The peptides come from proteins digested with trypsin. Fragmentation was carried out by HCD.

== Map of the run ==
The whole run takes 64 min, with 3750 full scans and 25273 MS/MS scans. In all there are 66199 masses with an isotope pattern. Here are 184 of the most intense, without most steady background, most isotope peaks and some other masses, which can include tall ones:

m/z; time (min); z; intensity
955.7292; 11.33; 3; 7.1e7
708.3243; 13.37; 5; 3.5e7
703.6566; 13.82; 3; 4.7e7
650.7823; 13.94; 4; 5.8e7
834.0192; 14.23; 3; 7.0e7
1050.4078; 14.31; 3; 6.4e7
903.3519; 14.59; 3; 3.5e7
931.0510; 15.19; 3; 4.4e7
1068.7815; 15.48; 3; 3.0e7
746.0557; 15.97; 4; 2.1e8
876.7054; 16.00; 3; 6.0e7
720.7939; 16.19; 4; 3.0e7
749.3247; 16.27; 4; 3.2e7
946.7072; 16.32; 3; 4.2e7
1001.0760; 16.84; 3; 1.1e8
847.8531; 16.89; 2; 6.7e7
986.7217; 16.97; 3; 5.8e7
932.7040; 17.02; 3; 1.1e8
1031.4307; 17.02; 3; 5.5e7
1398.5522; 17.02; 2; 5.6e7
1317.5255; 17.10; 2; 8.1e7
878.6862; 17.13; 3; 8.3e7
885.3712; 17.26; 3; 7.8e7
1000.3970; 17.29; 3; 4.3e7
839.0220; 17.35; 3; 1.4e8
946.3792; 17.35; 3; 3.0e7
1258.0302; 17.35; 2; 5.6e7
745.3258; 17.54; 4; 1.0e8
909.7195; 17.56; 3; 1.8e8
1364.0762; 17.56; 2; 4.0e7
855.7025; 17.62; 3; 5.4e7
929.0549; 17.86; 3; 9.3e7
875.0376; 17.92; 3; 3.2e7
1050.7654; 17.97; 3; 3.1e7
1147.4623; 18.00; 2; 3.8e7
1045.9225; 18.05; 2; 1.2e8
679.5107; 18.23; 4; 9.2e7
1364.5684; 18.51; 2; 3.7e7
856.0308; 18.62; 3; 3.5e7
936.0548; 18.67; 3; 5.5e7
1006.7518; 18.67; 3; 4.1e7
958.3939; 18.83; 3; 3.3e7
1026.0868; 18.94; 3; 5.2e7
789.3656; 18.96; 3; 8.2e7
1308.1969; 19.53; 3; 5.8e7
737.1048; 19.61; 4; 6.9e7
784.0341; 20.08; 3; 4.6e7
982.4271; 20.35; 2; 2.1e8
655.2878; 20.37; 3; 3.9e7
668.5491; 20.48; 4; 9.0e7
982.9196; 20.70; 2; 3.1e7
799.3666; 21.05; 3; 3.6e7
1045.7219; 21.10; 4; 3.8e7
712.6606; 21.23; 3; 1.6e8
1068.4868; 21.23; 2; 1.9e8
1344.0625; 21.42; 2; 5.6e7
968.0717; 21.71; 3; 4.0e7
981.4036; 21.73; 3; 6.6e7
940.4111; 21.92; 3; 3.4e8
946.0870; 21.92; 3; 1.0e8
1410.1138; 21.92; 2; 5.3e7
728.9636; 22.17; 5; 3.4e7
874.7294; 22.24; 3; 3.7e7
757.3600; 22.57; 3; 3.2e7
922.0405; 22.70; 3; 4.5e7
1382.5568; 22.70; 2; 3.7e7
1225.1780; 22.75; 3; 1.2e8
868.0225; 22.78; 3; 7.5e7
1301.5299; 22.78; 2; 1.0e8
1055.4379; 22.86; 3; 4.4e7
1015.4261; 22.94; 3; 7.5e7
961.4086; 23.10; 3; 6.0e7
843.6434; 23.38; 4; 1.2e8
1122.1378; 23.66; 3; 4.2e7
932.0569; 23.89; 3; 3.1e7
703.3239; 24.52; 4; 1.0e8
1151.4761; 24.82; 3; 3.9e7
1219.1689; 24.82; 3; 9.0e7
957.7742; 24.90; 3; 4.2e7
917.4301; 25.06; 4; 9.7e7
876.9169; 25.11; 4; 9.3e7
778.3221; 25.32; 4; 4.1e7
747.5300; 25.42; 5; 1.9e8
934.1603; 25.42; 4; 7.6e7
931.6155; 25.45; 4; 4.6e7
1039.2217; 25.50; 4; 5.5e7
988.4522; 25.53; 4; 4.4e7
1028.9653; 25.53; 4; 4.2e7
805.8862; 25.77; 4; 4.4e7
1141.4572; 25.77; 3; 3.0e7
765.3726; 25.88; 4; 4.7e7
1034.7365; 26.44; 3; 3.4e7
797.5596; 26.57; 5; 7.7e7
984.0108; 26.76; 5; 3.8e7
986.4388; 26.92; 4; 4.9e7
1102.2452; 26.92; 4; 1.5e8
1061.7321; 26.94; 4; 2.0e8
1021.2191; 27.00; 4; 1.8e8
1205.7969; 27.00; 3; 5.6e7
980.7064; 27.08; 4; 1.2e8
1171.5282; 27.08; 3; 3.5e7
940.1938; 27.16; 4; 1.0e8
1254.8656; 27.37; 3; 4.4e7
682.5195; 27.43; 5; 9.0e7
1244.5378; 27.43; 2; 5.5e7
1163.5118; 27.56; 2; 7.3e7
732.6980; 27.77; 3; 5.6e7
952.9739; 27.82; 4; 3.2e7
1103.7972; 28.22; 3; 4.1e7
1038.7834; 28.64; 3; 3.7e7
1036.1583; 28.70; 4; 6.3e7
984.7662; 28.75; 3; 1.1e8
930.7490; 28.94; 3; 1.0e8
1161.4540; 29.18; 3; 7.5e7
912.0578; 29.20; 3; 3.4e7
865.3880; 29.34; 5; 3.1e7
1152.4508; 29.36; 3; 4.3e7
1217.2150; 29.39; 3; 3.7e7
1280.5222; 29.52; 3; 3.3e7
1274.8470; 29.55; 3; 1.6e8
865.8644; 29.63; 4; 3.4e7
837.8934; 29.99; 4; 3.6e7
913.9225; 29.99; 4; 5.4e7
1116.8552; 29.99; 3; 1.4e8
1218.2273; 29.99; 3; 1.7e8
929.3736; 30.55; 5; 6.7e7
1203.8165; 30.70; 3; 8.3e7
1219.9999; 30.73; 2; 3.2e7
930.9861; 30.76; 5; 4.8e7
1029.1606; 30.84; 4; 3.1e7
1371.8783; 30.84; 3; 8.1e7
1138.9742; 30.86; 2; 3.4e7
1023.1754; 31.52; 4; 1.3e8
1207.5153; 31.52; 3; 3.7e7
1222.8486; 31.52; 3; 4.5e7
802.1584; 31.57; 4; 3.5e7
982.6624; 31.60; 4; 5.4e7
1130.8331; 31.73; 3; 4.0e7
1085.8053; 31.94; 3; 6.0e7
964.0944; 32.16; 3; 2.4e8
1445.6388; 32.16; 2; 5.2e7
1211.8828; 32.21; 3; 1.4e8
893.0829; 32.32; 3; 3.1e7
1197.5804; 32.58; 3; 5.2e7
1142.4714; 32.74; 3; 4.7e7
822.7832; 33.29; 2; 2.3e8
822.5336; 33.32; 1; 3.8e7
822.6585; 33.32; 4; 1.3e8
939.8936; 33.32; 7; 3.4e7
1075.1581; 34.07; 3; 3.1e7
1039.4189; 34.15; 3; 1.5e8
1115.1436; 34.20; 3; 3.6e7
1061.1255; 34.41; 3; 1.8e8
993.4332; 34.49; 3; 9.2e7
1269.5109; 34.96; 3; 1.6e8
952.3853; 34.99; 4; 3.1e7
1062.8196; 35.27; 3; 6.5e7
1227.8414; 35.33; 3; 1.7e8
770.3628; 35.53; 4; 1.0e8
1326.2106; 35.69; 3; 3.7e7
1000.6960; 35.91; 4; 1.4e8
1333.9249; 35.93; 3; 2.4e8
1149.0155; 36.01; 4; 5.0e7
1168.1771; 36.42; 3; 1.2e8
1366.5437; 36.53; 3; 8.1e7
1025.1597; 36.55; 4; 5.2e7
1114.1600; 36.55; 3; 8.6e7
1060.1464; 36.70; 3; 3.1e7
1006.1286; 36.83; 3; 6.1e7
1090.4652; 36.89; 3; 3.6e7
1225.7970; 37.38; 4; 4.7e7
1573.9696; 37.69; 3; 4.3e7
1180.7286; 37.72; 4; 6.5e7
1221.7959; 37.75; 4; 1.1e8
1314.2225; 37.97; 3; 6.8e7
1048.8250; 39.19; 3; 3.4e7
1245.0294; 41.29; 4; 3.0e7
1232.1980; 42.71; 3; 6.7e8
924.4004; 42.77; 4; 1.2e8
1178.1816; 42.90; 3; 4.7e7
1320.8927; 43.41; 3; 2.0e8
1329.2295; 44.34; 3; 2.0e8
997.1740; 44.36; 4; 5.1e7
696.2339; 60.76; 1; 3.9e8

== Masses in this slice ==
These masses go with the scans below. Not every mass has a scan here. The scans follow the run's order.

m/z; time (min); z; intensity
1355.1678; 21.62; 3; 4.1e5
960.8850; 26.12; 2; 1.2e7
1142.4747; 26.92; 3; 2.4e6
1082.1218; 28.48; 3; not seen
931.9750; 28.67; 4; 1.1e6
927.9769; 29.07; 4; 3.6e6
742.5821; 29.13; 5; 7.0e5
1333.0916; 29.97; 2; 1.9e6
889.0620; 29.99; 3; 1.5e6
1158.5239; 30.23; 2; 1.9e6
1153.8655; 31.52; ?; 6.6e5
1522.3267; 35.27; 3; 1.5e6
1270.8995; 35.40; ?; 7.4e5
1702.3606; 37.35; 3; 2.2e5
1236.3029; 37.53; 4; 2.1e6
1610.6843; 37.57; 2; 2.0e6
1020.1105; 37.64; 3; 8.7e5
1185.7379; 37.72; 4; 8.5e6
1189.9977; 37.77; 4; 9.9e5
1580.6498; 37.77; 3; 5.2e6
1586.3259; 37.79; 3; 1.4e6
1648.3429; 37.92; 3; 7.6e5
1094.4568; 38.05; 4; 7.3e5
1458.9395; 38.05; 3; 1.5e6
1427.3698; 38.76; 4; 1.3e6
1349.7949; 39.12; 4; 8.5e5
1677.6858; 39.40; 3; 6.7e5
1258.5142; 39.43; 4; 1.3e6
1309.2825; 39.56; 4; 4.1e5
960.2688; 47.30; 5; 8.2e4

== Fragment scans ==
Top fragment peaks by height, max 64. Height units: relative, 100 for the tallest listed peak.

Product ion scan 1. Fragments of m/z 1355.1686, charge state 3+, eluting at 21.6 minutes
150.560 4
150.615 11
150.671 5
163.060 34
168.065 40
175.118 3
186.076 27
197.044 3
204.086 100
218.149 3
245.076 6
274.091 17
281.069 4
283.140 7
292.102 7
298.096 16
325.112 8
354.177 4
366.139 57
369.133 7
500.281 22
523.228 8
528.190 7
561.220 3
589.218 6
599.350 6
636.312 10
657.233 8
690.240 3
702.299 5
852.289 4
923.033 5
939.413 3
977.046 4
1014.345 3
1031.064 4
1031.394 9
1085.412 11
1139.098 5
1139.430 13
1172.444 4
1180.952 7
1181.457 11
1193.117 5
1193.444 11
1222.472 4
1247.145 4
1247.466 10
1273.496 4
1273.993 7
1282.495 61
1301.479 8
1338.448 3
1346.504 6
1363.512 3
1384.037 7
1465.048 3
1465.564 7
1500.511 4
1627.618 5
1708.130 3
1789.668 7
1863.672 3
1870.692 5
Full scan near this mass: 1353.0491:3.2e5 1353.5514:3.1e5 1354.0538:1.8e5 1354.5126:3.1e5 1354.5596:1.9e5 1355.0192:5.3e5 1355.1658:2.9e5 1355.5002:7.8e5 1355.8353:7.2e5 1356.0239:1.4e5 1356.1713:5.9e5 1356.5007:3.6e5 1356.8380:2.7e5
Proposed peptides:
  C[Carbamidomethyl]HAGYIGDNC[Carbamidomethyl]NC[Carbamidomethyl]STDISTC[Carbamidomethyl]R carrying about 1703 Da of N-glycan of unsettled composition (very likely, 90%)
Peak assignments: 175.12 = y1, 523.23 = y4, 636.31 = y5, 939.41 = y8, 298.10 = b2, 369.13 = b3, 589.22 = b5, 702.30 = b6, 561.22 = a5, 168.07 = HexNAc-2H2O oxonium, 186.08 = HexNAc-H2O oxonium, 204.09 = HexNAc oxonium, 366.14 = HexHexNAc oxonium, 528.19 = Hex2HexNAc oxonium, 923.03 = Y2+++, 977.05 = Y3+++, 1031.06 = Y4+++, 1180.95 = Y0++, 1282.50 = Y1++, 1384.04 = Y2++, 1465.05 = Y3++, 1031.39 = Y4+++ 13C, 1181.46 = Y0++ 13C

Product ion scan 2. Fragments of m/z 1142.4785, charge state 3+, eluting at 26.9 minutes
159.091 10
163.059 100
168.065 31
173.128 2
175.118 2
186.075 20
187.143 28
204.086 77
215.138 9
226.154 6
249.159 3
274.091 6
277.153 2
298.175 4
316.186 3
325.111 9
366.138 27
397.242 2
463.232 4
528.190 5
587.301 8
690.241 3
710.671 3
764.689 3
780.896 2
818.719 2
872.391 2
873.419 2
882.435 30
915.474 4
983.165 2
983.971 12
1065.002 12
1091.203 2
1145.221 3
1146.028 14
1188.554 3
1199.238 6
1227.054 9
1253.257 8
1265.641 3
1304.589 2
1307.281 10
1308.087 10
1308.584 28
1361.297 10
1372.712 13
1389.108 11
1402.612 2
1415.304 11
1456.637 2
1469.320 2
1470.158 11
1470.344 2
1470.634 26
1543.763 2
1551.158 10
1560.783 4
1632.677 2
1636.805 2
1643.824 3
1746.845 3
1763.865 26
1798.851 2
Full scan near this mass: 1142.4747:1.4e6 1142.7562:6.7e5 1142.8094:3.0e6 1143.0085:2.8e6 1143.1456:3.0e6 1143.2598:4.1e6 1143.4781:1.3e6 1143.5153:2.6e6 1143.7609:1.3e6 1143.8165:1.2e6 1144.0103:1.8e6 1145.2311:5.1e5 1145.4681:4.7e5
Proposed peptides:
  LYWISSGNHTINR, glycosylated (about 1865 Da of glycan, composition uncertain) (very likely, 90%)
Peak assignments: 175.12 = y1, 277.15 = b2, 463.23 = b3, 249.16 = a2, 168.07 = HexNAc-2H2O oxonium, 186.08 = HexNAc-H2O oxonium, 204.09 = HexNAc oxonium, 366.14 = HexHexNAc oxonium, 528.19 = Hex2HexNAc oxonium, 780.90 = Y0++, 882.44 = Y1++, 983.97 = Y2++, 1065.00 = Y3++, 1146.03 = Y4++, 1227.05 = Y5++, 1560.78 = Y0, 1763.87 = Y1, 187.14 = internal TI-CO, 215.14 = internal TI, 159.09 = immonium W

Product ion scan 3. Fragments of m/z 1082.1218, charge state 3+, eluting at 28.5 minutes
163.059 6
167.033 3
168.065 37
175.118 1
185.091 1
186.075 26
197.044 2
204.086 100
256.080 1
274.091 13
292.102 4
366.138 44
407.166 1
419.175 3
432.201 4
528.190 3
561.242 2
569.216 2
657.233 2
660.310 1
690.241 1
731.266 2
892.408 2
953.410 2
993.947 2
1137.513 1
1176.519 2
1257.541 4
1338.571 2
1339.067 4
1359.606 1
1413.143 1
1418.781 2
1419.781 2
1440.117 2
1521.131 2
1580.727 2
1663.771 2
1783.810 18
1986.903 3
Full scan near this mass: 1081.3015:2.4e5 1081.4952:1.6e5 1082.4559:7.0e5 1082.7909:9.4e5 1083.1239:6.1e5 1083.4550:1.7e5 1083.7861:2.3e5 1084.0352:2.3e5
Proposed peptides:
  TFNLNTTEVEPC[Carbamidomethyl]R, glycosylated (about 1664 Da of glycan, composition uncertain) (very likely, 90%)
Peak assignments: 175.12 = y1, 432.20 = y3, 561.24 = y4, 660.31 = y5, 168.07 = HexNAc-2H2O oxonium, 186.08 = HexNAc-H2O oxonium, 204.09 = HexNAc oxonium, 366.14 = HexHexNAc oxonium, 528.19 = Hex2HexNAc oxonium, 892.41 = Y1++, 993.95 = Y2++, 1580.73 = Y0, 1783.81 = Y1, 1986.90 = Y2

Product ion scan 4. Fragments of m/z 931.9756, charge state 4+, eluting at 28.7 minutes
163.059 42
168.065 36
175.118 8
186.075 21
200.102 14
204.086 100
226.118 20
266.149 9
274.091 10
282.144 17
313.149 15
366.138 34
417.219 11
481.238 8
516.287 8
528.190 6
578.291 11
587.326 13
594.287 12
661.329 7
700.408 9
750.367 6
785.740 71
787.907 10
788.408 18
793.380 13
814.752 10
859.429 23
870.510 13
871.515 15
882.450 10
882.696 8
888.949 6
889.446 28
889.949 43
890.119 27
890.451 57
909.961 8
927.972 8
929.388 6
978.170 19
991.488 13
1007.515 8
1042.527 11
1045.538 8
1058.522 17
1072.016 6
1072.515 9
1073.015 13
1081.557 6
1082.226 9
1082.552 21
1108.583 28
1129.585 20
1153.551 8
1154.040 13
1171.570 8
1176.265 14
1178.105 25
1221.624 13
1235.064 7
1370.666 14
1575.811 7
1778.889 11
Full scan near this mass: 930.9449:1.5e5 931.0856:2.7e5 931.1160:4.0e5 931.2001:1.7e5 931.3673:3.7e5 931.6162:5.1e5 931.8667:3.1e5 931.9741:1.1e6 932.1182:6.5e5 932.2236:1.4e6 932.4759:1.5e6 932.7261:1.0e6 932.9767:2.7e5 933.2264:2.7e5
Proposed peptides:
  AQP[Oxidation]PAPQSPPAPQSPPAGTLSGLSQTHPSQQHVGLSR (long shot, 30%)
  AQPP[Oxidation]APQSPPAPQSPPAGTLSGLSQTHPSQQHVGLSR (long shot, 5%)
  anything else (likely, 65%)
Positional isomers that this scan does not fully resolve.
Peak assignments for the leading candidate: 175.12 = y1, 266.15 = y7+++, 1108.58 = y10, 909.96 = y17++, 1045.54 = y20++, 1129.59 = y22++, 1178.11 = y23++, 785.74 = y23+++, 1221.62 = y24++, 814.75 = y24+++, 978.17 = y29+++, 1082.23 = y32+++, 200.10 = b2, 313.15 = b3, 481.24 = b5, 578.29 = b6, 793.38 = b8, 1058.52 = b11, 1370.67 = b14, 226.12 = internal PAG, 282.14 = internal P[Oxidation]PA, 594.29 = internal P[Oxidation]PAPQS, 1082.55 = y32+++ 13C

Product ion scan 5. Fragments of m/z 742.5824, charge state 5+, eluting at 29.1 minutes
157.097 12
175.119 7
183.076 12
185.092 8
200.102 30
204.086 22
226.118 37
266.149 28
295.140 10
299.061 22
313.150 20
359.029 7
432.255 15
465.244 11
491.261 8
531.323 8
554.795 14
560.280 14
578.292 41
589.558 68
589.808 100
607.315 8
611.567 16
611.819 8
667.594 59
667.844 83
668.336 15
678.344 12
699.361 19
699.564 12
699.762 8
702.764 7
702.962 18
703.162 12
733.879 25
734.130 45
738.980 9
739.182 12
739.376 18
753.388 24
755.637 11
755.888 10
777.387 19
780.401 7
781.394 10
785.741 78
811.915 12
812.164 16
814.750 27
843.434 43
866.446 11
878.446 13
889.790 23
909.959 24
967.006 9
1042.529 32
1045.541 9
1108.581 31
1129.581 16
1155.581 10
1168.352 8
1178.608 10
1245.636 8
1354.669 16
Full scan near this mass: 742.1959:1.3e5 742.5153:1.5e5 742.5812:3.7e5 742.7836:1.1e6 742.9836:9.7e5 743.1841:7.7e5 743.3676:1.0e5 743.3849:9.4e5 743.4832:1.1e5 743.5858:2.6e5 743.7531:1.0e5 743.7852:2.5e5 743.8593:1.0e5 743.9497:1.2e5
Proposed peptides:
  AQPPAPQSPPAPQSPPAGTLSGLSQTHPSQQHVGLSR (near certain, 99%)
Peak assignments: 175.12 = y1, 432.26 = y4, 531.32 = y5, 266.15 = y7+++, 1108.58 = y10, 554.80 = y10++, 1245.64 = y11, 781.39 = y14++, 866.45 = y16++, 909.96 = y17++, 1045.54 = y20++, 1129.58 = y22++, 753.39 = y22+++, 785.74 = y23+++, 814.75 = y24+++, 889.79 = y26+++, 702.76 = y35^5, 200.10 = b2, 465.24 = b5, 777.39 = b8, 1042.53 = b11, 1354.67 = b14, 183.08 = b2-NH3, 738.98 = precursor-H2O^5, 739.18 = precursor-NH3^5, 226.12 = internal PAG, 295.14 = internal PQS-H2O, 313.15 = internal PQS, 491.26 = internal PPAPQ, 578.29 = internal PPAPQS, 702.96 = y35^5 13C, 703.16 = y35^5 13C2, 739.38 = precursor-NH3^5 13C

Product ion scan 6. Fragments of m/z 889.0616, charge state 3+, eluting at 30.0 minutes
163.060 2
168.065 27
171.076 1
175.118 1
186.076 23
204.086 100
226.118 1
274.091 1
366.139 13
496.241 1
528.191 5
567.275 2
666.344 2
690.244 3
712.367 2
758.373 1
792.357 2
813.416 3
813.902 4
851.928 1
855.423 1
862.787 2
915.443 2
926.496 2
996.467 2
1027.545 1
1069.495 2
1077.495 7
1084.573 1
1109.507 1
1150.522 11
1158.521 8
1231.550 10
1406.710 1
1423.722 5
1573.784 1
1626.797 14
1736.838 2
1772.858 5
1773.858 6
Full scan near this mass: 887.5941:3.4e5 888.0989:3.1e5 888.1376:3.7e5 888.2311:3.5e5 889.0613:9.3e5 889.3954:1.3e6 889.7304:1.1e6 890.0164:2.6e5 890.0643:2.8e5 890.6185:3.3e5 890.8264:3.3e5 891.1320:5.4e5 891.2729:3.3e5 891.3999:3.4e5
Proposed peptides:
  AGPN[Glycan:HexNAc3Hex3Fuc1]GTLFVADAYK (very likely, 90%)
Peak assignments: 496.24 = y4, 567.28 = y5, 666.34 = y6, 813.42 = y7, 926.50 = y8, 1027.55 = y9, 1084.57 = y10, 226.12 = b3, 758.37 = b8, 168.07 = HexNAc-2H2O oxonium, 186.08 = HexNAc-H2O oxonium, 204.09 = HexNAc oxonium, 366.14 = HexHexNAc oxonium, 528.19 = Hex2HexNAc oxonium, 712.37 = Y0++, 813.90 = Y1++, 915.44 = Y2++, 996.47 = Y3++, 1077.50 = Y4++, 1158.52 = Y5++, 1423.72 = Y0, 1626.80 = Y1, 1772.86 = Y1+Fuc, 1773.86 = Y1+Fuc 13C

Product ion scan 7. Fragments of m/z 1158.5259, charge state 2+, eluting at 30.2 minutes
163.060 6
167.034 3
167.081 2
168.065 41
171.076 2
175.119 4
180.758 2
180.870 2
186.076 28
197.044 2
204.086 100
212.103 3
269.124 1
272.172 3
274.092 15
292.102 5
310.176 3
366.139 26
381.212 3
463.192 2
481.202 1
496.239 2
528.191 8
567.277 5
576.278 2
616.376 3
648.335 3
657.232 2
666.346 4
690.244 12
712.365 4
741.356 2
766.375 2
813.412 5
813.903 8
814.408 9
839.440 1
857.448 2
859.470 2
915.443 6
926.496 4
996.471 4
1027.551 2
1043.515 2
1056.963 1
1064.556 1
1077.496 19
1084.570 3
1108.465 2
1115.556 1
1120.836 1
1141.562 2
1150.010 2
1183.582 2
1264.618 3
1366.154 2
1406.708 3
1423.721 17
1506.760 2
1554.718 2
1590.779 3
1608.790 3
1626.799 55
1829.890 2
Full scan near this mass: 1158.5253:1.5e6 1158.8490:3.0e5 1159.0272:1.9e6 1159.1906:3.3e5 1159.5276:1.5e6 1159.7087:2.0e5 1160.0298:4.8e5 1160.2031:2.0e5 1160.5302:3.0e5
Proposed peptides:
  AGPNGTLFVADAYK plus an N-glycan near 892 Da; its composition is open (very likely, 90%)
Peak assignments: 310.18 = y2, 381.21 = y3, 496.24 = y4, 567.28 = y5, 666.35 = y6, 813.41 = y7, 926.50 = y8, 1027.55 = y9, 1084.57 = y10, 648.34 = y12++, 857.45 = b9, 1043.52 = b11, 481.20 = b6-NH3, 741.36 = b8-NH3, 839.44 = b9-H2O, 168.07 = HexNAc-2H2O oxonium, 186.08 = HexNAc-H2O oxonium, 204.09 = HexNAc oxonium, 366.14 = HexHexNAc oxonium, 528.19 = Hex2HexNAc oxonium, 712.37 = Y0++, 813.90 = Y1++, 915.44 = Y2++, 996.47 = Y3++, 1077.50 = Y4++, 1423.72 = Y0, 1626.80 = Y1, 1829.89 = Y2, 212.10 = internal PN, 269.12 = internal GPN, 814.41 = Y1++ 13C

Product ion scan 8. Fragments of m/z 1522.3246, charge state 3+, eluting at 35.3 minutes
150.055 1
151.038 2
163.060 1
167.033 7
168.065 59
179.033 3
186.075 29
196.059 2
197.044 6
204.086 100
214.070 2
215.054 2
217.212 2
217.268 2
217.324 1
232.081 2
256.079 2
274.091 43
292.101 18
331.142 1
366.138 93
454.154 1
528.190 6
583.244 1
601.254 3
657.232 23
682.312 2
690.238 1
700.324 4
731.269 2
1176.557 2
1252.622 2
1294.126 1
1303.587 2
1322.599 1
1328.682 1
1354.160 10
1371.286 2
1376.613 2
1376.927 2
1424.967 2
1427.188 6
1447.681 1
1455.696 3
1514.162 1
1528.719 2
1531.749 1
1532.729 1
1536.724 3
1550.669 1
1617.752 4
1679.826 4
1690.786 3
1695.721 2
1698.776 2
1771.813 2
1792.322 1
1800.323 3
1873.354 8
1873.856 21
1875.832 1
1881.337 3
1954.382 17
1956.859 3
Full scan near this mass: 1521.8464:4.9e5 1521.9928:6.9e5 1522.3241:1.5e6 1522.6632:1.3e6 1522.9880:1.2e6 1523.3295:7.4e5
Proposed peptides: none found

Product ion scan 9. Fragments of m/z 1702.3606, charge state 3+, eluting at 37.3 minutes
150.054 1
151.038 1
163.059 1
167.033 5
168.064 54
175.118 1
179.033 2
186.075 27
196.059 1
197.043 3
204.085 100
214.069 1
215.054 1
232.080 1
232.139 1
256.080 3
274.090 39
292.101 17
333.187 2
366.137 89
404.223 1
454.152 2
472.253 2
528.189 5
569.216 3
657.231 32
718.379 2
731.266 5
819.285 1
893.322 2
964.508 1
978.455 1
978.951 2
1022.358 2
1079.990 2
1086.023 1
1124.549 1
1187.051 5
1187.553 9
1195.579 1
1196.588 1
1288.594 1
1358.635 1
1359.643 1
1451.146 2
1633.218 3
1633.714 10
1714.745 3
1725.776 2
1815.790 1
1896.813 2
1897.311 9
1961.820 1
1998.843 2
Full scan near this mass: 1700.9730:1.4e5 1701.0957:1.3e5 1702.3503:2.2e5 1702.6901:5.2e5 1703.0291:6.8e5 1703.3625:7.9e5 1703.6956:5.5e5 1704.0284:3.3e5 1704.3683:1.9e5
Proposed peptides:
  ITPNNN[Glycan:HexNAc6Hex7NeuAc2]GTYAC[Carbamidomethyl]FVSNLATGR (very likely, 90%)
Peak assignments: 175.12 = y1, 232.14 = y2, 333.19 = y3, 404.22 = y4, 718.38 = y7, 964.51 = y9, 1124.55 = y10, 1195.58 = y11, 1358.64 = y12, 978.46 = y18++, 168.06 = HexNAc-2H2O oxonium, 186.08 = HexNAc-H2O oxonium, 204.09 = HexNAc oxonium, 274.09 = NeuAc-H2O oxonium, 292.10 = NeuAc oxonium, 366.14 = HexHexNAc oxonium, 528.19 = Hex2HexNAc oxonium, 657.23 = HexHexNAcNeuAc oxonium, 1187.05 = Y1++, 1288.59 = Y2++, 978.95 = y18++ 13C, 1187.55 = Y1++ 13C, 1196.59 = y11 13C, 1359.64 = y12 13C

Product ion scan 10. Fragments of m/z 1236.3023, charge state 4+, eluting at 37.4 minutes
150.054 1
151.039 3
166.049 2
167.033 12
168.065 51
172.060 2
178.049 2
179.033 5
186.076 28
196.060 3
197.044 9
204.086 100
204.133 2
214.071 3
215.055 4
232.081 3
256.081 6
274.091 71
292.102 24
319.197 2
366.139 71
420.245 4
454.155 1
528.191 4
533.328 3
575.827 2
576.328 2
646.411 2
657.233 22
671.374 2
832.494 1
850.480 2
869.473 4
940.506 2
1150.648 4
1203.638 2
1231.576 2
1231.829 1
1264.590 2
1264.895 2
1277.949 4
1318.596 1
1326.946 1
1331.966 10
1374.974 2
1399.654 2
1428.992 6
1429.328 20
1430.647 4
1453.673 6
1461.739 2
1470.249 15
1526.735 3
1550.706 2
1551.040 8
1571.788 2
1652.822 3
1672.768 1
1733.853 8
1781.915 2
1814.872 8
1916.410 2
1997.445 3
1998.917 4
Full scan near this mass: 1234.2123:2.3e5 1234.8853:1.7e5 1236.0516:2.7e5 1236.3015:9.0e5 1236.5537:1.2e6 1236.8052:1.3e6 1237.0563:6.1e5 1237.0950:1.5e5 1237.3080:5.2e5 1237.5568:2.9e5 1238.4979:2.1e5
Proposed peptides: unidentified

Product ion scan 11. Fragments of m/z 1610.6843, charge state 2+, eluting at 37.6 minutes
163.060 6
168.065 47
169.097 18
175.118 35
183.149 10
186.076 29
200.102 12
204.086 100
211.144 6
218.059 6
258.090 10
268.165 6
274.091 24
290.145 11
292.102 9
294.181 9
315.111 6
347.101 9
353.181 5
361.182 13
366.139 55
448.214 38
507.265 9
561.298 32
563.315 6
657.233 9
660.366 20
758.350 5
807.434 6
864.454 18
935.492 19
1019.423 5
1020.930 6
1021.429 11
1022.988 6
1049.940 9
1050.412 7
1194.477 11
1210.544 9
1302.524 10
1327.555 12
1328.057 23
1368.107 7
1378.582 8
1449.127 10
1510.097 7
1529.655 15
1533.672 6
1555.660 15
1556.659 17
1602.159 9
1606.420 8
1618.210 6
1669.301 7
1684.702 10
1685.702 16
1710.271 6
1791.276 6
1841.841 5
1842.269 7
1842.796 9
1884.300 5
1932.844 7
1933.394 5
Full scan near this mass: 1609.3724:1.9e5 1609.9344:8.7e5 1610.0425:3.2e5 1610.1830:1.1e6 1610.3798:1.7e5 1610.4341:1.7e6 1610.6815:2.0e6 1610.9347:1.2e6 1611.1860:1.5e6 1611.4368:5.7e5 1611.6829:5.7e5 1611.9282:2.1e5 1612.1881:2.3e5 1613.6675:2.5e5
Proposed peptides: none found

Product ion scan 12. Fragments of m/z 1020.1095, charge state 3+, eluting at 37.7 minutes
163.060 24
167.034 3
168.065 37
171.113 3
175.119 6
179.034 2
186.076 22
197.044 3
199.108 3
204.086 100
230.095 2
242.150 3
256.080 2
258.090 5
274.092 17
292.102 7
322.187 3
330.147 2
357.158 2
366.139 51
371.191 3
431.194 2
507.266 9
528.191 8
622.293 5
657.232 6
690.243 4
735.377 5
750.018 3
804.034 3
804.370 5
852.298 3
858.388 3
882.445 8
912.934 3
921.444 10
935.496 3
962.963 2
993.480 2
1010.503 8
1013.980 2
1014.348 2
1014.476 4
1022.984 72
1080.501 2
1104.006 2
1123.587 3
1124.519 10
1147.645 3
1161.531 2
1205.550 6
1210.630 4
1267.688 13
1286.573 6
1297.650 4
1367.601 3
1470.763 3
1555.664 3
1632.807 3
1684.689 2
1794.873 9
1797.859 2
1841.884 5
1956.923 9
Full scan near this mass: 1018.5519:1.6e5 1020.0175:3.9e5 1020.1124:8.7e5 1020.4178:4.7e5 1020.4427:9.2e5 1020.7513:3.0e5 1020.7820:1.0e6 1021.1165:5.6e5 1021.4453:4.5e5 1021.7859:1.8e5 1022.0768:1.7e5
Proposed peptides:
  TPMTNSSIQFLDNAFR carrying about 1216 Da of N-glycan of unsettled composition (very likely, 90%)
Peak assignments: 175.12 = y1, 322.19 = y2, 507.27 = y4, 622.29 = y5, 735.38 = y6, 882.45 = y7, 1010.50 = y8, 1123.59 = y9, 1297.65 = y11, 199.11 = b2, 330.15 = b3, 431.19 = b4, 993.48 = y8-NH3, 171.11 = a2, 168.07 = HexNAc-2H2O oxonium, 186.08 = HexNAc-H2O oxonium, 204.09 = HexNAc oxonium, 366.14 = HexHexNAc oxonium, 528.19 = Hex2HexNAc oxonium, 750.02 = Y2+++, 804.03 = Y3+++, 921.44 = Y0++, 1022.98 = Y1++, 1124.52 = Y2++, 1205.55 = Y3++, 1286.57 = Y4++, 1367.60 = Y5++, 1841.88 = Y0, 242.15 = internal IQ, 804.37 = Y3+++ 13C

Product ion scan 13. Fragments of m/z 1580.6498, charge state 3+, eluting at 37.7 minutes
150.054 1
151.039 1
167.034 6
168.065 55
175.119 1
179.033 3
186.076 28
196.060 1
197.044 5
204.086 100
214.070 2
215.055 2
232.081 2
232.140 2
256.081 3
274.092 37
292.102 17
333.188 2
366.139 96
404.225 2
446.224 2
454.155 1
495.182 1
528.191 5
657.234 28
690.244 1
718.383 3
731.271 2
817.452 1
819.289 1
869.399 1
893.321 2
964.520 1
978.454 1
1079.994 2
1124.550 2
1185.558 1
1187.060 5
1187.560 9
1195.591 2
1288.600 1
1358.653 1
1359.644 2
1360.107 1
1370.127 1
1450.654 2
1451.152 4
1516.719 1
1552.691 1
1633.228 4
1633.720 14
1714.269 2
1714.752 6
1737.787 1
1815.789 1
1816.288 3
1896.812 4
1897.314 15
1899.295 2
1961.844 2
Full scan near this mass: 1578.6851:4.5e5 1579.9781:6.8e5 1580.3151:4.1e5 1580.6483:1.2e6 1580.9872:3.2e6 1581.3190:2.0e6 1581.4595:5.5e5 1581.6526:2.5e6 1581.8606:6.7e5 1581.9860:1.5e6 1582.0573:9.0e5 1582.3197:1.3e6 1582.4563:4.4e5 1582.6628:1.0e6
Proposed peptides:
  ITPNNN[Glycan:HexNAc5Hex6NeuAc2]GTYAC[Carbamidomethyl]FVSNLATGR (very likely, 90%)
Peak assignments: 175.12 = y1, 232.14 = y2, 333.19 = y3, 404.23 = y4, 718.38 = y7, 817.45 = y8, 964.52 = y9, 1124.55 = y10, 1195.59 = y11, 1358.65 = y12, 1516.72 = y14, 978.45 = y18++, 168.07 = HexNAc-2H2O oxonium, 186.08 = HexNAc-H2O oxonium, 204.09 = HexNAc oxonium, 274.09 = NeuAc-H2O oxonium, 292.10 = NeuAc oxonium, 366.14 = HexHexNAc oxonium, 528.19 = Hex2HexNAc oxonium, 657.23 = HexHexNAcNeuAc oxonium, 1187.06 = Y1++, 1288.60 = Y2++, 1450.65 = Y4++, 1187.56 = Y1++ 13C, 1451.15 = Y4++ 13C

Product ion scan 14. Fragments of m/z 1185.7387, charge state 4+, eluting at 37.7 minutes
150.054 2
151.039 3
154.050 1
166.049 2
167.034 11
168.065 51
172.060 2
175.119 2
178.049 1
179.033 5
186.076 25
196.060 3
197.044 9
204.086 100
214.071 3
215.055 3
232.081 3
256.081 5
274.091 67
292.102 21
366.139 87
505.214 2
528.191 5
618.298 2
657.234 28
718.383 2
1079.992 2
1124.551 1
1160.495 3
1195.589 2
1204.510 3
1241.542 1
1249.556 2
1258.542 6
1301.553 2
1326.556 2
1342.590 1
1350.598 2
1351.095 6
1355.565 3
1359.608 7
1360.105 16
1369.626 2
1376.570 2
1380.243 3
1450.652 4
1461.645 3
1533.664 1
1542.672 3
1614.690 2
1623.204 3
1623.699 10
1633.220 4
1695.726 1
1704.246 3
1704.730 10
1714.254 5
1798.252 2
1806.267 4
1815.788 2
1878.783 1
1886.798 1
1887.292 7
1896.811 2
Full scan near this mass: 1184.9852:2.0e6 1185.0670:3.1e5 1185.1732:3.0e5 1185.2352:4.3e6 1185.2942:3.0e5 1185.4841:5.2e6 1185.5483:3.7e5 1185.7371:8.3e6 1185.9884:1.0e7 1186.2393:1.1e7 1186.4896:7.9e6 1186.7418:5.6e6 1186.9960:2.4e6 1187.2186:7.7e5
Proposed peptides:
  ITPNNN[Glycan:HexNAc5Hex6NeuAc2]GTYAC[Carbamidomethyl]FVSNLATGR (very likely, 90%)
Peak assignments: 175.12 = y1, 718.38 = y7, 1124.55 = y10, 1195.59 = y11, 168.07 = HexNAc-2H2O oxonium, 186.08 = HexNAc-H2O oxonium, 204.09 = HexNAc oxonium, 274.09 = NeuAc-H2O oxonium, 292.10 = NeuAc oxonium, 366.14 = HexHexNAc oxonium, 528.19 = Hex2HexNAc oxonium, 657.23 = HexHexNAcNeuAc oxonium, 1369.63 = Y3++, 1450.65 = Y4++

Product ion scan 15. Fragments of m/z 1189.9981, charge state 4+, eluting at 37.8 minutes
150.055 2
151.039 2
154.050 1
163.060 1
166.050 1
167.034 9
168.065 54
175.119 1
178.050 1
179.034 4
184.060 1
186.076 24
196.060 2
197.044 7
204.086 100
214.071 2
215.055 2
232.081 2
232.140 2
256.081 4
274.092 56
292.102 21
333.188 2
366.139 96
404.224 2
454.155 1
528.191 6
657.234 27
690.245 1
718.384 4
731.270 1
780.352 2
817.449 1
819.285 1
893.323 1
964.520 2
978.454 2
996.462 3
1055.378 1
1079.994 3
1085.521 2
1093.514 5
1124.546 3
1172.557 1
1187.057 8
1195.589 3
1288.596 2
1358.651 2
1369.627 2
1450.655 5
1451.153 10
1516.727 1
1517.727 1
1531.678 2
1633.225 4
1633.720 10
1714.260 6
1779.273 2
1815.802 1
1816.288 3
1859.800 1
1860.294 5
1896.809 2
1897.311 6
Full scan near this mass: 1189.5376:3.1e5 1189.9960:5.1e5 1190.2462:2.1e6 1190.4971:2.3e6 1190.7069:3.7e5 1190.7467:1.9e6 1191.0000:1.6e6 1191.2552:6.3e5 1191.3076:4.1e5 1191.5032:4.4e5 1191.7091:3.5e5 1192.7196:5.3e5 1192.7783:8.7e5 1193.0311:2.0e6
Proposed peptides:
  ITPNNNGTYAC[Carbamidomethyl]FVSNLATGR plus an N-glycan near 2587 Da; its composition is open (very likely, 90%)
Peak assignments: 175.12 = y1, 232.14 = y2, 333.19 = y3, 404.22 = y4, 718.38 = y7, 817.45 = y8, 964.52 = y9, 1124.55 = y10, 1195.59 = y11, 1358.65 = y12, 1516.73 = y14, 978.45 = y18++, 168.07 = HexNAc-2H2O oxonium, 186.08 = HexNAc-H2O oxonium, 204.09 = HexNAc oxonium, 274.09 = NeuAc-H2O oxonium, 292.10 = NeuAc oxonium, 366.14 = HexHexNAc oxonium, 528.19 = Hex2HexNAc oxonium, 657.23 = HexHexNAcNeuAc oxonium, 1085.52 = Y0++, 1187.06 = Y1++, 1288.60 = Y2++, 1369.63 = Y3++, 1450.66 = Y4++, 1531.68 = Y5++, 1451.15 = Y4++ 13C, 1517.73 = y14 13C

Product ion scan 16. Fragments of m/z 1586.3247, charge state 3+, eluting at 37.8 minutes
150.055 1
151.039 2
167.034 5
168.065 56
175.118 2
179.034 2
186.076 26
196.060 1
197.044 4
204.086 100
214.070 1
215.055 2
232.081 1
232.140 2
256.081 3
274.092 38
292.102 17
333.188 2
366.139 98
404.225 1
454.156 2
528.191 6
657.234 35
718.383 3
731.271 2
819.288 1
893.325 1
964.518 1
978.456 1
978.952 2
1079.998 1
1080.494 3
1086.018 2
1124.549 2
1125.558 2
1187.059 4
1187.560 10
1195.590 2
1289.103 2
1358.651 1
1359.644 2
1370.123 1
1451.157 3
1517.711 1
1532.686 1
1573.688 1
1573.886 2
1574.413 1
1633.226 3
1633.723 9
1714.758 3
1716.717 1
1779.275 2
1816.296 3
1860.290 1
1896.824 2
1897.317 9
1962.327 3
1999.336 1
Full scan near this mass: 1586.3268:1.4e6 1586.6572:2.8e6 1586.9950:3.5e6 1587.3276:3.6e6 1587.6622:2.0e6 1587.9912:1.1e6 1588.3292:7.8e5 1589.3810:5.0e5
Proposed peptides: unassigned

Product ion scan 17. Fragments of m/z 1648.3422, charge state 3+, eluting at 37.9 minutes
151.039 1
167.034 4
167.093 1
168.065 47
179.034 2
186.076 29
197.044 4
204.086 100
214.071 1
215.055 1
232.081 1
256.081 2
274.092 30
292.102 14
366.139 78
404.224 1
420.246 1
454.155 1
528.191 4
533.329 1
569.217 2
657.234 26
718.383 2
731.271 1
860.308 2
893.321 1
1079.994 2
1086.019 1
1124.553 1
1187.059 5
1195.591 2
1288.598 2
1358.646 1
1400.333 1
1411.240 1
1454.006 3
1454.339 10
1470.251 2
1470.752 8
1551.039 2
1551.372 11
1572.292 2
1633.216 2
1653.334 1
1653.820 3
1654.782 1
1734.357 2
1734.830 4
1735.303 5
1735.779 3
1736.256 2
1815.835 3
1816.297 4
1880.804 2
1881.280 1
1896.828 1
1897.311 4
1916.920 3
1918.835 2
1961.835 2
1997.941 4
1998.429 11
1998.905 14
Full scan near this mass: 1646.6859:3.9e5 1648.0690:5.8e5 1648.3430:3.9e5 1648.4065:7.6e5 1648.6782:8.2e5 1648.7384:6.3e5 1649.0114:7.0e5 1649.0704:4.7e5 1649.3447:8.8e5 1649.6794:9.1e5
Proposed peptides:
  ITPNNN[Glycan:HexNAc6Hex6NeuAc2]GTYAC[Carbamidomethyl]FVSNLATGR (very likely, 90%)
Peak assignments: 404.22 = y4, 718.38 = y7, 1124.55 = y10, 1195.59 = y11, 1358.65 = y12, 168.07 = HexNAc-2H2O oxonium, 186.08 = HexNAc-H2O oxonium, 204.09 = HexNAc oxonium, 274.09 = NeuAc-H2O oxonium, 292.10 = NeuAc oxonium, 366.14 = HexHexNAc oxonium, 528.19 = Hex2HexNAc oxonium, 657.23 = HexHexNAcNeuAc oxonium, 1187.06 = Y1++, 1288.60 = Y2++

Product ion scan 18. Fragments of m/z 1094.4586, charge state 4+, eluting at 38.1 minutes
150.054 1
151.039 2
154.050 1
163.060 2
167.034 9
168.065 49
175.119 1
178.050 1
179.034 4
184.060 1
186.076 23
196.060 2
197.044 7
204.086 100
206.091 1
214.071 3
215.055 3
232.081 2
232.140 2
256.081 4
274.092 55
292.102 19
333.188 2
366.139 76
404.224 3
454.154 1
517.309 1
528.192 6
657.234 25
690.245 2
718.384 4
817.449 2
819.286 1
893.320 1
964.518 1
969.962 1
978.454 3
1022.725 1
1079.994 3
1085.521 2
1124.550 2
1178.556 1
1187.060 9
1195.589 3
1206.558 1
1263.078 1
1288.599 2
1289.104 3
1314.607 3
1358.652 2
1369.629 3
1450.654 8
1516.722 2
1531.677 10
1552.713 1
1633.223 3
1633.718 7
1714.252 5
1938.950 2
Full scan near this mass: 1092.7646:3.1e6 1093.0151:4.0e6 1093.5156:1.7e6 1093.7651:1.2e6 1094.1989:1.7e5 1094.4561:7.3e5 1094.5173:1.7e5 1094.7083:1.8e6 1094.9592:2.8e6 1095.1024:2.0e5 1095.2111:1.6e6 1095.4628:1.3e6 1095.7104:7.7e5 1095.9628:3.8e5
Proposed peptides:
  ITPNNN[Glycan:HexNAc4Hex5NeuAc2]GTYAC[Carbamidomethyl]FVSNLATGR (very likely, 90%)
Peak assignments: 175.12 = y1, 232.14 = y2, 333.19 = y3, 404.22 = y4, 517.31 = y5, 718.38 = y7, 817.45 = y8, 964.52 = y9, 1124.55 = y10, 1195.59 = y11, 1358.65 = y12, 1516.72 = y14, 978.45 = y18++, 1178.56 = y11-NH3, 168.07 = HexNAc-2H2O oxonium, 186.08 = HexNAc-H2O oxonium, 204.09 = HexNAc oxonium, 274.09 = NeuAc-H2O oxonium, 292.10 = NeuAc oxonium, 366.14 = HexHexNAc oxonium, 528.19 = Hex2HexNAc oxonium, 657.23 = HexHexNAcNeuAc oxonium, 1085.52 = Y0++, 1187.06 = Y1++, 1288.60 = Y2++, 1369.63 = Y3++, 1450.65 = Y4++, 1531.68 = Y5++, 1289.10 = Y2++ 13C

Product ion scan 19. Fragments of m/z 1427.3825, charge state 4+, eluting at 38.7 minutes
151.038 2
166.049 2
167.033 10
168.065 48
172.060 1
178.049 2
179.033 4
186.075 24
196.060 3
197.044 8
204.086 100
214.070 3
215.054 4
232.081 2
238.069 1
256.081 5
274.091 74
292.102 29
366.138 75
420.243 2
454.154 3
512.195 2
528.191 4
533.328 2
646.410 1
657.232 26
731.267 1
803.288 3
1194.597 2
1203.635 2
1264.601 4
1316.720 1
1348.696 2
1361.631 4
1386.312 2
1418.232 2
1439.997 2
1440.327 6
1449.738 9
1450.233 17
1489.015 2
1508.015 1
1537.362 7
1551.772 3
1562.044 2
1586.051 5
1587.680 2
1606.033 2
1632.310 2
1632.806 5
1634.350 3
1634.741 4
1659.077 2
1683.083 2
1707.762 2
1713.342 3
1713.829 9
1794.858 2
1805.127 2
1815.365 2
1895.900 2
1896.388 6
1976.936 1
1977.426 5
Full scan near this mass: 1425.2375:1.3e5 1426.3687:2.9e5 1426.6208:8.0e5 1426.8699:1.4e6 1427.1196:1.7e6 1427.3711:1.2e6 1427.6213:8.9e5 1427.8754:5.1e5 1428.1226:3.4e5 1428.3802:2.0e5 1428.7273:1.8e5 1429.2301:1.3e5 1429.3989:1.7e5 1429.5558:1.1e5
Proposed peptides:
  M[Oxidation]VSHHNLTTGATLINEQWLLTTAK with an N-glycan of about 3010 Da, composition not settled, taking the precursor as the M+1 isotope peak (very likely, 90%)
Peak assignments: 420.24 = y4, 533.33 = y5, 646.41 = y6, 1203.64 = y10, 1316.72 = y11, 168.07 = HexNAc-2H2O oxonium, 186.08 = HexNAc-H2O oxonium, 204.09 = HexNAc oxonium, 366.14 = HexHexNAc oxonium, 512.20 = HexHexNAcFuc oxonium, 528.19 = Hex2HexNAc oxonium, 1449.74 = Y1++, 1632.31 = Y3++, 1713.34 = Y4++, 1450.23 = Y1++ 13C, 1632.81 = Y3++ 13C, 1713.83 = Y4++ 13C

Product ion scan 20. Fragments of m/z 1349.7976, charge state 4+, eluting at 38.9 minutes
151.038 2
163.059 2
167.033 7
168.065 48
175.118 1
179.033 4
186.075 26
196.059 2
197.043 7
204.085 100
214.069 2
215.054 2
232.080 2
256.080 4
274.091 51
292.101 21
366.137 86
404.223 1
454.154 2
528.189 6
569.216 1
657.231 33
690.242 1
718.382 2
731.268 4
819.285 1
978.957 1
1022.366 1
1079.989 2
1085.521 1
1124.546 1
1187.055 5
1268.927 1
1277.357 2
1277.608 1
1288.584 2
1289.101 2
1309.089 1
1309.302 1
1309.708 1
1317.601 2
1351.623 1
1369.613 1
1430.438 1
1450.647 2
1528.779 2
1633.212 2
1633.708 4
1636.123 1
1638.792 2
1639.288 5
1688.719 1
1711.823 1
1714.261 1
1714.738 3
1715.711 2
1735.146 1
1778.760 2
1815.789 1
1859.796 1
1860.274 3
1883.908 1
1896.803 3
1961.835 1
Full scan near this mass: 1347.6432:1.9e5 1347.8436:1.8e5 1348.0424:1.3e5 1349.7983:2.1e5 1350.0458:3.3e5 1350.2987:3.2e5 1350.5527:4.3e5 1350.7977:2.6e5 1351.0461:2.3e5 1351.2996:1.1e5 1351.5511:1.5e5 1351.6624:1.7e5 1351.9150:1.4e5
Proposed peptides:
  ITPNNN[Glycan:HexNAc6Hex7NeuAc3]GTYAC[Carbamidomethyl]FVSNLATGR (very likely, 90%)
Peak assignments: 175.12 = y1, 404.22 = y4, 718.38 = y7, 1124.55 = y10, 168.07 = HexNAc-2H2O oxonium, 186.08 = HexNAc-H2O oxonium, 204.09 = HexNAc oxonium, 274.09 = NeuAc-H2O oxonium, 292.10 = NeuAc oxonium, 366.14 = HexHexNAc oxonium, 528.19 = Hex2HexNAc oxonium, 657.23 = HexHexNAcNeuAc oxonium, 1085.52 = Y0++, 1187.06 = Y1++, 1288.58 = Y2++, 1369.61 = Y3++, 1450.65 = Y4++

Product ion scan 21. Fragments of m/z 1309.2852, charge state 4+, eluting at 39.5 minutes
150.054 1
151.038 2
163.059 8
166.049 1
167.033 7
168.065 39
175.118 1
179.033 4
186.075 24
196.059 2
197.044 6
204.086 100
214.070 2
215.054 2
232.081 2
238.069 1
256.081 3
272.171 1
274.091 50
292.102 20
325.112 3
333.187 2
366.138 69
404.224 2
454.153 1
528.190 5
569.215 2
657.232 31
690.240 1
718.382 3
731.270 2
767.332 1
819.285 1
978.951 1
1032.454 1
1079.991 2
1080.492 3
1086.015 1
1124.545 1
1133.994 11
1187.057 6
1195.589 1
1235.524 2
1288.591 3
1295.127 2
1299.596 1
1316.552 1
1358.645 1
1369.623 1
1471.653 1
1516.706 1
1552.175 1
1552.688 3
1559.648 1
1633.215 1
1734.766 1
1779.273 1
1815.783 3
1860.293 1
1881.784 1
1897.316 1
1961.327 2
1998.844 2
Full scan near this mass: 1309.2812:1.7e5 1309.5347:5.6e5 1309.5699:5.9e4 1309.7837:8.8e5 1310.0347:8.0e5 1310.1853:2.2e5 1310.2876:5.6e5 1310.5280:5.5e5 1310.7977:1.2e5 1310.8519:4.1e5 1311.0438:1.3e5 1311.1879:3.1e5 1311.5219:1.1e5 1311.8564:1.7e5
Proposed peptides:
  ITPNNN[Glycan:HexNAc6Hex6NeuAc3]GTYAC[Carbamidomethyl]FVSNLATGR (very likely, 90%)
Peak assignments: 175.12 = y1, 333.19 = y3, 404.22 = y4, 718.38 = y7, 1124.55 = y10, 1195.59 = y11, 1358.65 = y12, 1516.71 = y14, 168.07 = HexNAc-2H2O oxonium, 186.08 = HexNAc-H2O oxonium, 204.09 = HexNAc oxonium, 274.09 = NeuAc-H2O oxonium, 292.10 = NeuAc oxonium, 366.14 = HexHexNAc oxonium, 528.19 = Hex2HexNAc oxonium, 657.23 = HexHexNAcNeuAc oxonium, 1187.06 = Y1++, 1288.59 = Y2++, 1369.62 = Y3++

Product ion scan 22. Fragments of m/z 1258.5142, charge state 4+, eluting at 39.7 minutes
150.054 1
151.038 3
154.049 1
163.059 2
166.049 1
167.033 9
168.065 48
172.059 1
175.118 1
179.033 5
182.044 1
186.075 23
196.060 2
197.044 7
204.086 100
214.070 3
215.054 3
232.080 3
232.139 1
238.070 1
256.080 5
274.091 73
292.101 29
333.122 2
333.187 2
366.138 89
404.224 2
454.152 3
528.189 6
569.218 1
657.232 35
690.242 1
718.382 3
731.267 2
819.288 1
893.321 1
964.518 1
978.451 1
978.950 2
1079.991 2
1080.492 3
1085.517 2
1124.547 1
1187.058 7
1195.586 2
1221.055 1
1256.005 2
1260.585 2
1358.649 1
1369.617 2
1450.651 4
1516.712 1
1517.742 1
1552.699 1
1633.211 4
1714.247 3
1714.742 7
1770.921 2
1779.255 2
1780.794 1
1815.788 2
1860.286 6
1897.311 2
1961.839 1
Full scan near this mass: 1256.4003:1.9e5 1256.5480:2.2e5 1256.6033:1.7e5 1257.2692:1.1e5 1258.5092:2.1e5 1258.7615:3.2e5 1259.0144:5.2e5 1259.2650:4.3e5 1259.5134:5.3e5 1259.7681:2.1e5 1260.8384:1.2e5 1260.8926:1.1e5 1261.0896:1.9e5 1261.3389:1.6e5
Proposed peptides:
  ITPNNNGTYAC[Carbamidomethyl]FVSNLATGR, glycosylated (about 2861 Da of glycan, composition uncertain) (very likely, 90%)
Peak assignments: 175.12 = y1, 232.14 = y2, 333.19 = y3, 404.22 = y4, 718.38 = y7, 964.52 = y9, 1124.55 = y10, 1195.59 = y11, 1358.65 = y12, 1516.71 = y14, 978.45 = y18++, 168.07 = HexNAc-2H2O oxonium, 186.08 = HexNAc-H2O oxonium, 204.09 = HexNAc oxonium, 274.09 = NeuAc-H2O oxonium, 292.10 = NeuAc oxonium, 366.14 = HexHexNAc oxonium, 528.19 = Hex2HexNAc oxonium, 657.23 = HexHexNAcNeuAc oxonium, 1085.52 = Y0++, 1187.06 = Y1++, 1369.62 = Y3++, 1450.65 = Y4++, 978.95 = y18++ 13C

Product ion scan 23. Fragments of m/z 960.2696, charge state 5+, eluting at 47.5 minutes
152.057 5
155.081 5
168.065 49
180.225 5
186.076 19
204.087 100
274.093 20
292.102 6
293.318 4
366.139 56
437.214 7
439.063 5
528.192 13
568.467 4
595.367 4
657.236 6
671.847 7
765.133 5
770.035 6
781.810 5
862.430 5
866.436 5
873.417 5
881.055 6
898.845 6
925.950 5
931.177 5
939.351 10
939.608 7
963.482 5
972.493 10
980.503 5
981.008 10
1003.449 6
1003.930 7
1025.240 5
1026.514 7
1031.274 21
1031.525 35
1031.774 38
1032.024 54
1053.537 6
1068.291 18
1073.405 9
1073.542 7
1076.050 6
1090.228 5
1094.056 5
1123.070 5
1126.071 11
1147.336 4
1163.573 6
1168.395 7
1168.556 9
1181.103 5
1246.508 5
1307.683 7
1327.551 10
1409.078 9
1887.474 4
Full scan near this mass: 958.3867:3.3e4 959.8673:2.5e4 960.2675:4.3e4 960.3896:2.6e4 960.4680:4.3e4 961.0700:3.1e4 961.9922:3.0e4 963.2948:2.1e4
Proposed peptides: none found

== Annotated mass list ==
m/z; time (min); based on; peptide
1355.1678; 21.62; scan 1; C[Carbamidomethyl]HAGYIGDNC[Carbamidomethyl]NC[Carbamidomethyl]STDISTC[Carbamidomethyl]R with an N-glycan of about 1703 Da, composition not settled
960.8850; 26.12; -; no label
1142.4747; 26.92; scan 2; LYWISSGNHTINR plus an N-glycan near 1865 Da; its composition is open
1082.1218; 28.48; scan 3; TFNLNTTEVEPC[Carbamidomethyl]R, glycosylated (about 1664 Da of glycan, composition uncertain)
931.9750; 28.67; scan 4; AQP[Oxidation]PAPQSPPAPQSPPAGTLSGLSQTHPSQQHVGLSR (only a guess)
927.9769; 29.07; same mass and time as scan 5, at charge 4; AQPPAPQSPPAPQSPPAGTLSGLSQTHPSQQHVGLSR
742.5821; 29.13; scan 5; AQPPAPQSPPAPQSPPAGTLSGLSQTHPSQQHVGLSR
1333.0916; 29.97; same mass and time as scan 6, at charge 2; AGPN[Glycan:HexNAc3Hex3Fuc1]GTLFVADAYK
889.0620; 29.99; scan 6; AGPN[Glycan:HexNAc3Hex3Fuc1]GTLFVADAYK
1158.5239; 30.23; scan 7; AGPNGTLFVADAYK, glycosylated (about 892 Da of glycan, composition uncertain)
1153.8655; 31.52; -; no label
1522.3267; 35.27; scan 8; no label
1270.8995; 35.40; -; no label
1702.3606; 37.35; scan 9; ITPNNN[Glycan:HexNAc6Hex7NeuAc2]GTYAC[Carbamidomethyl]FVSNLATGR
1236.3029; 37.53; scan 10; no label
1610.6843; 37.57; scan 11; no label
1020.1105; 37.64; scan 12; TPMTNSSIQFLDNAFR plus an N-glycan near 1216 Da; its composition is open
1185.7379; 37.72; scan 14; ITPNNN[Glycan:HexNAc5Hex6NeuAc2]GTYAC[Carbamidomethyl]FVSNLATGR
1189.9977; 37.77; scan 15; ITPNNNGTYAC[Carbamidomethyl]FVSNLATGR plus an N-glycan near 2587 Da; its composition is open
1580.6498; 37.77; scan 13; ITPNNN[Glycan:HexNAc5Hex6NeuAc2]GTYAC[Carbamidomethyl]FVSNLATGR
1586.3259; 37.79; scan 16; no label
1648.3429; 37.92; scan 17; ITPNNN[Glycan:HexNAc6Hex6NeuAc2]GTYAC[Carbamidomethyl]FVSNLATGR
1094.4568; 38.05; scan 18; ITPNNN[Glycan:HexNAc4Hex5NeuAc2]GTYAC[Carbamidomethyl]FVSNLATGR
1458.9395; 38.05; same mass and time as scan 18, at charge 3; ITPNNN[Glycan:HexNAc4Hex5NeuAc2]GTYAC[Carbamidomethyl]FVSNLATGR
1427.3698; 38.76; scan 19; M[Oxidation]VSHHNLTTGATLINEQWLLTTAK with an N-glycan of about 3010 Da, composition not settled, taking the precursor as the M+1 isotope peak
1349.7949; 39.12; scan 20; ITPNNN[Glycan:HexNAc6Hex7NeuAc3]GTYAC[Carbamidomethyl]FVSNLATGR
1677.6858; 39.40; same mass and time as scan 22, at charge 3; ITPNNNGTYAC[Carbamidomethyl]FVSNLATGR with an N-glycan of about 2861 Da, composition not settled
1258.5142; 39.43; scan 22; ITPNNNGTYAC[Carbamidomethyl]FVSNLATGR plus an N-glycan near 2861 Da; its composition is open
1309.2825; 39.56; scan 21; ITPNNN[Glycan:HexNAc6Hex6NeuAc3]GTYAC[Carbamidomethyl]FVSNLATGR
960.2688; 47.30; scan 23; no label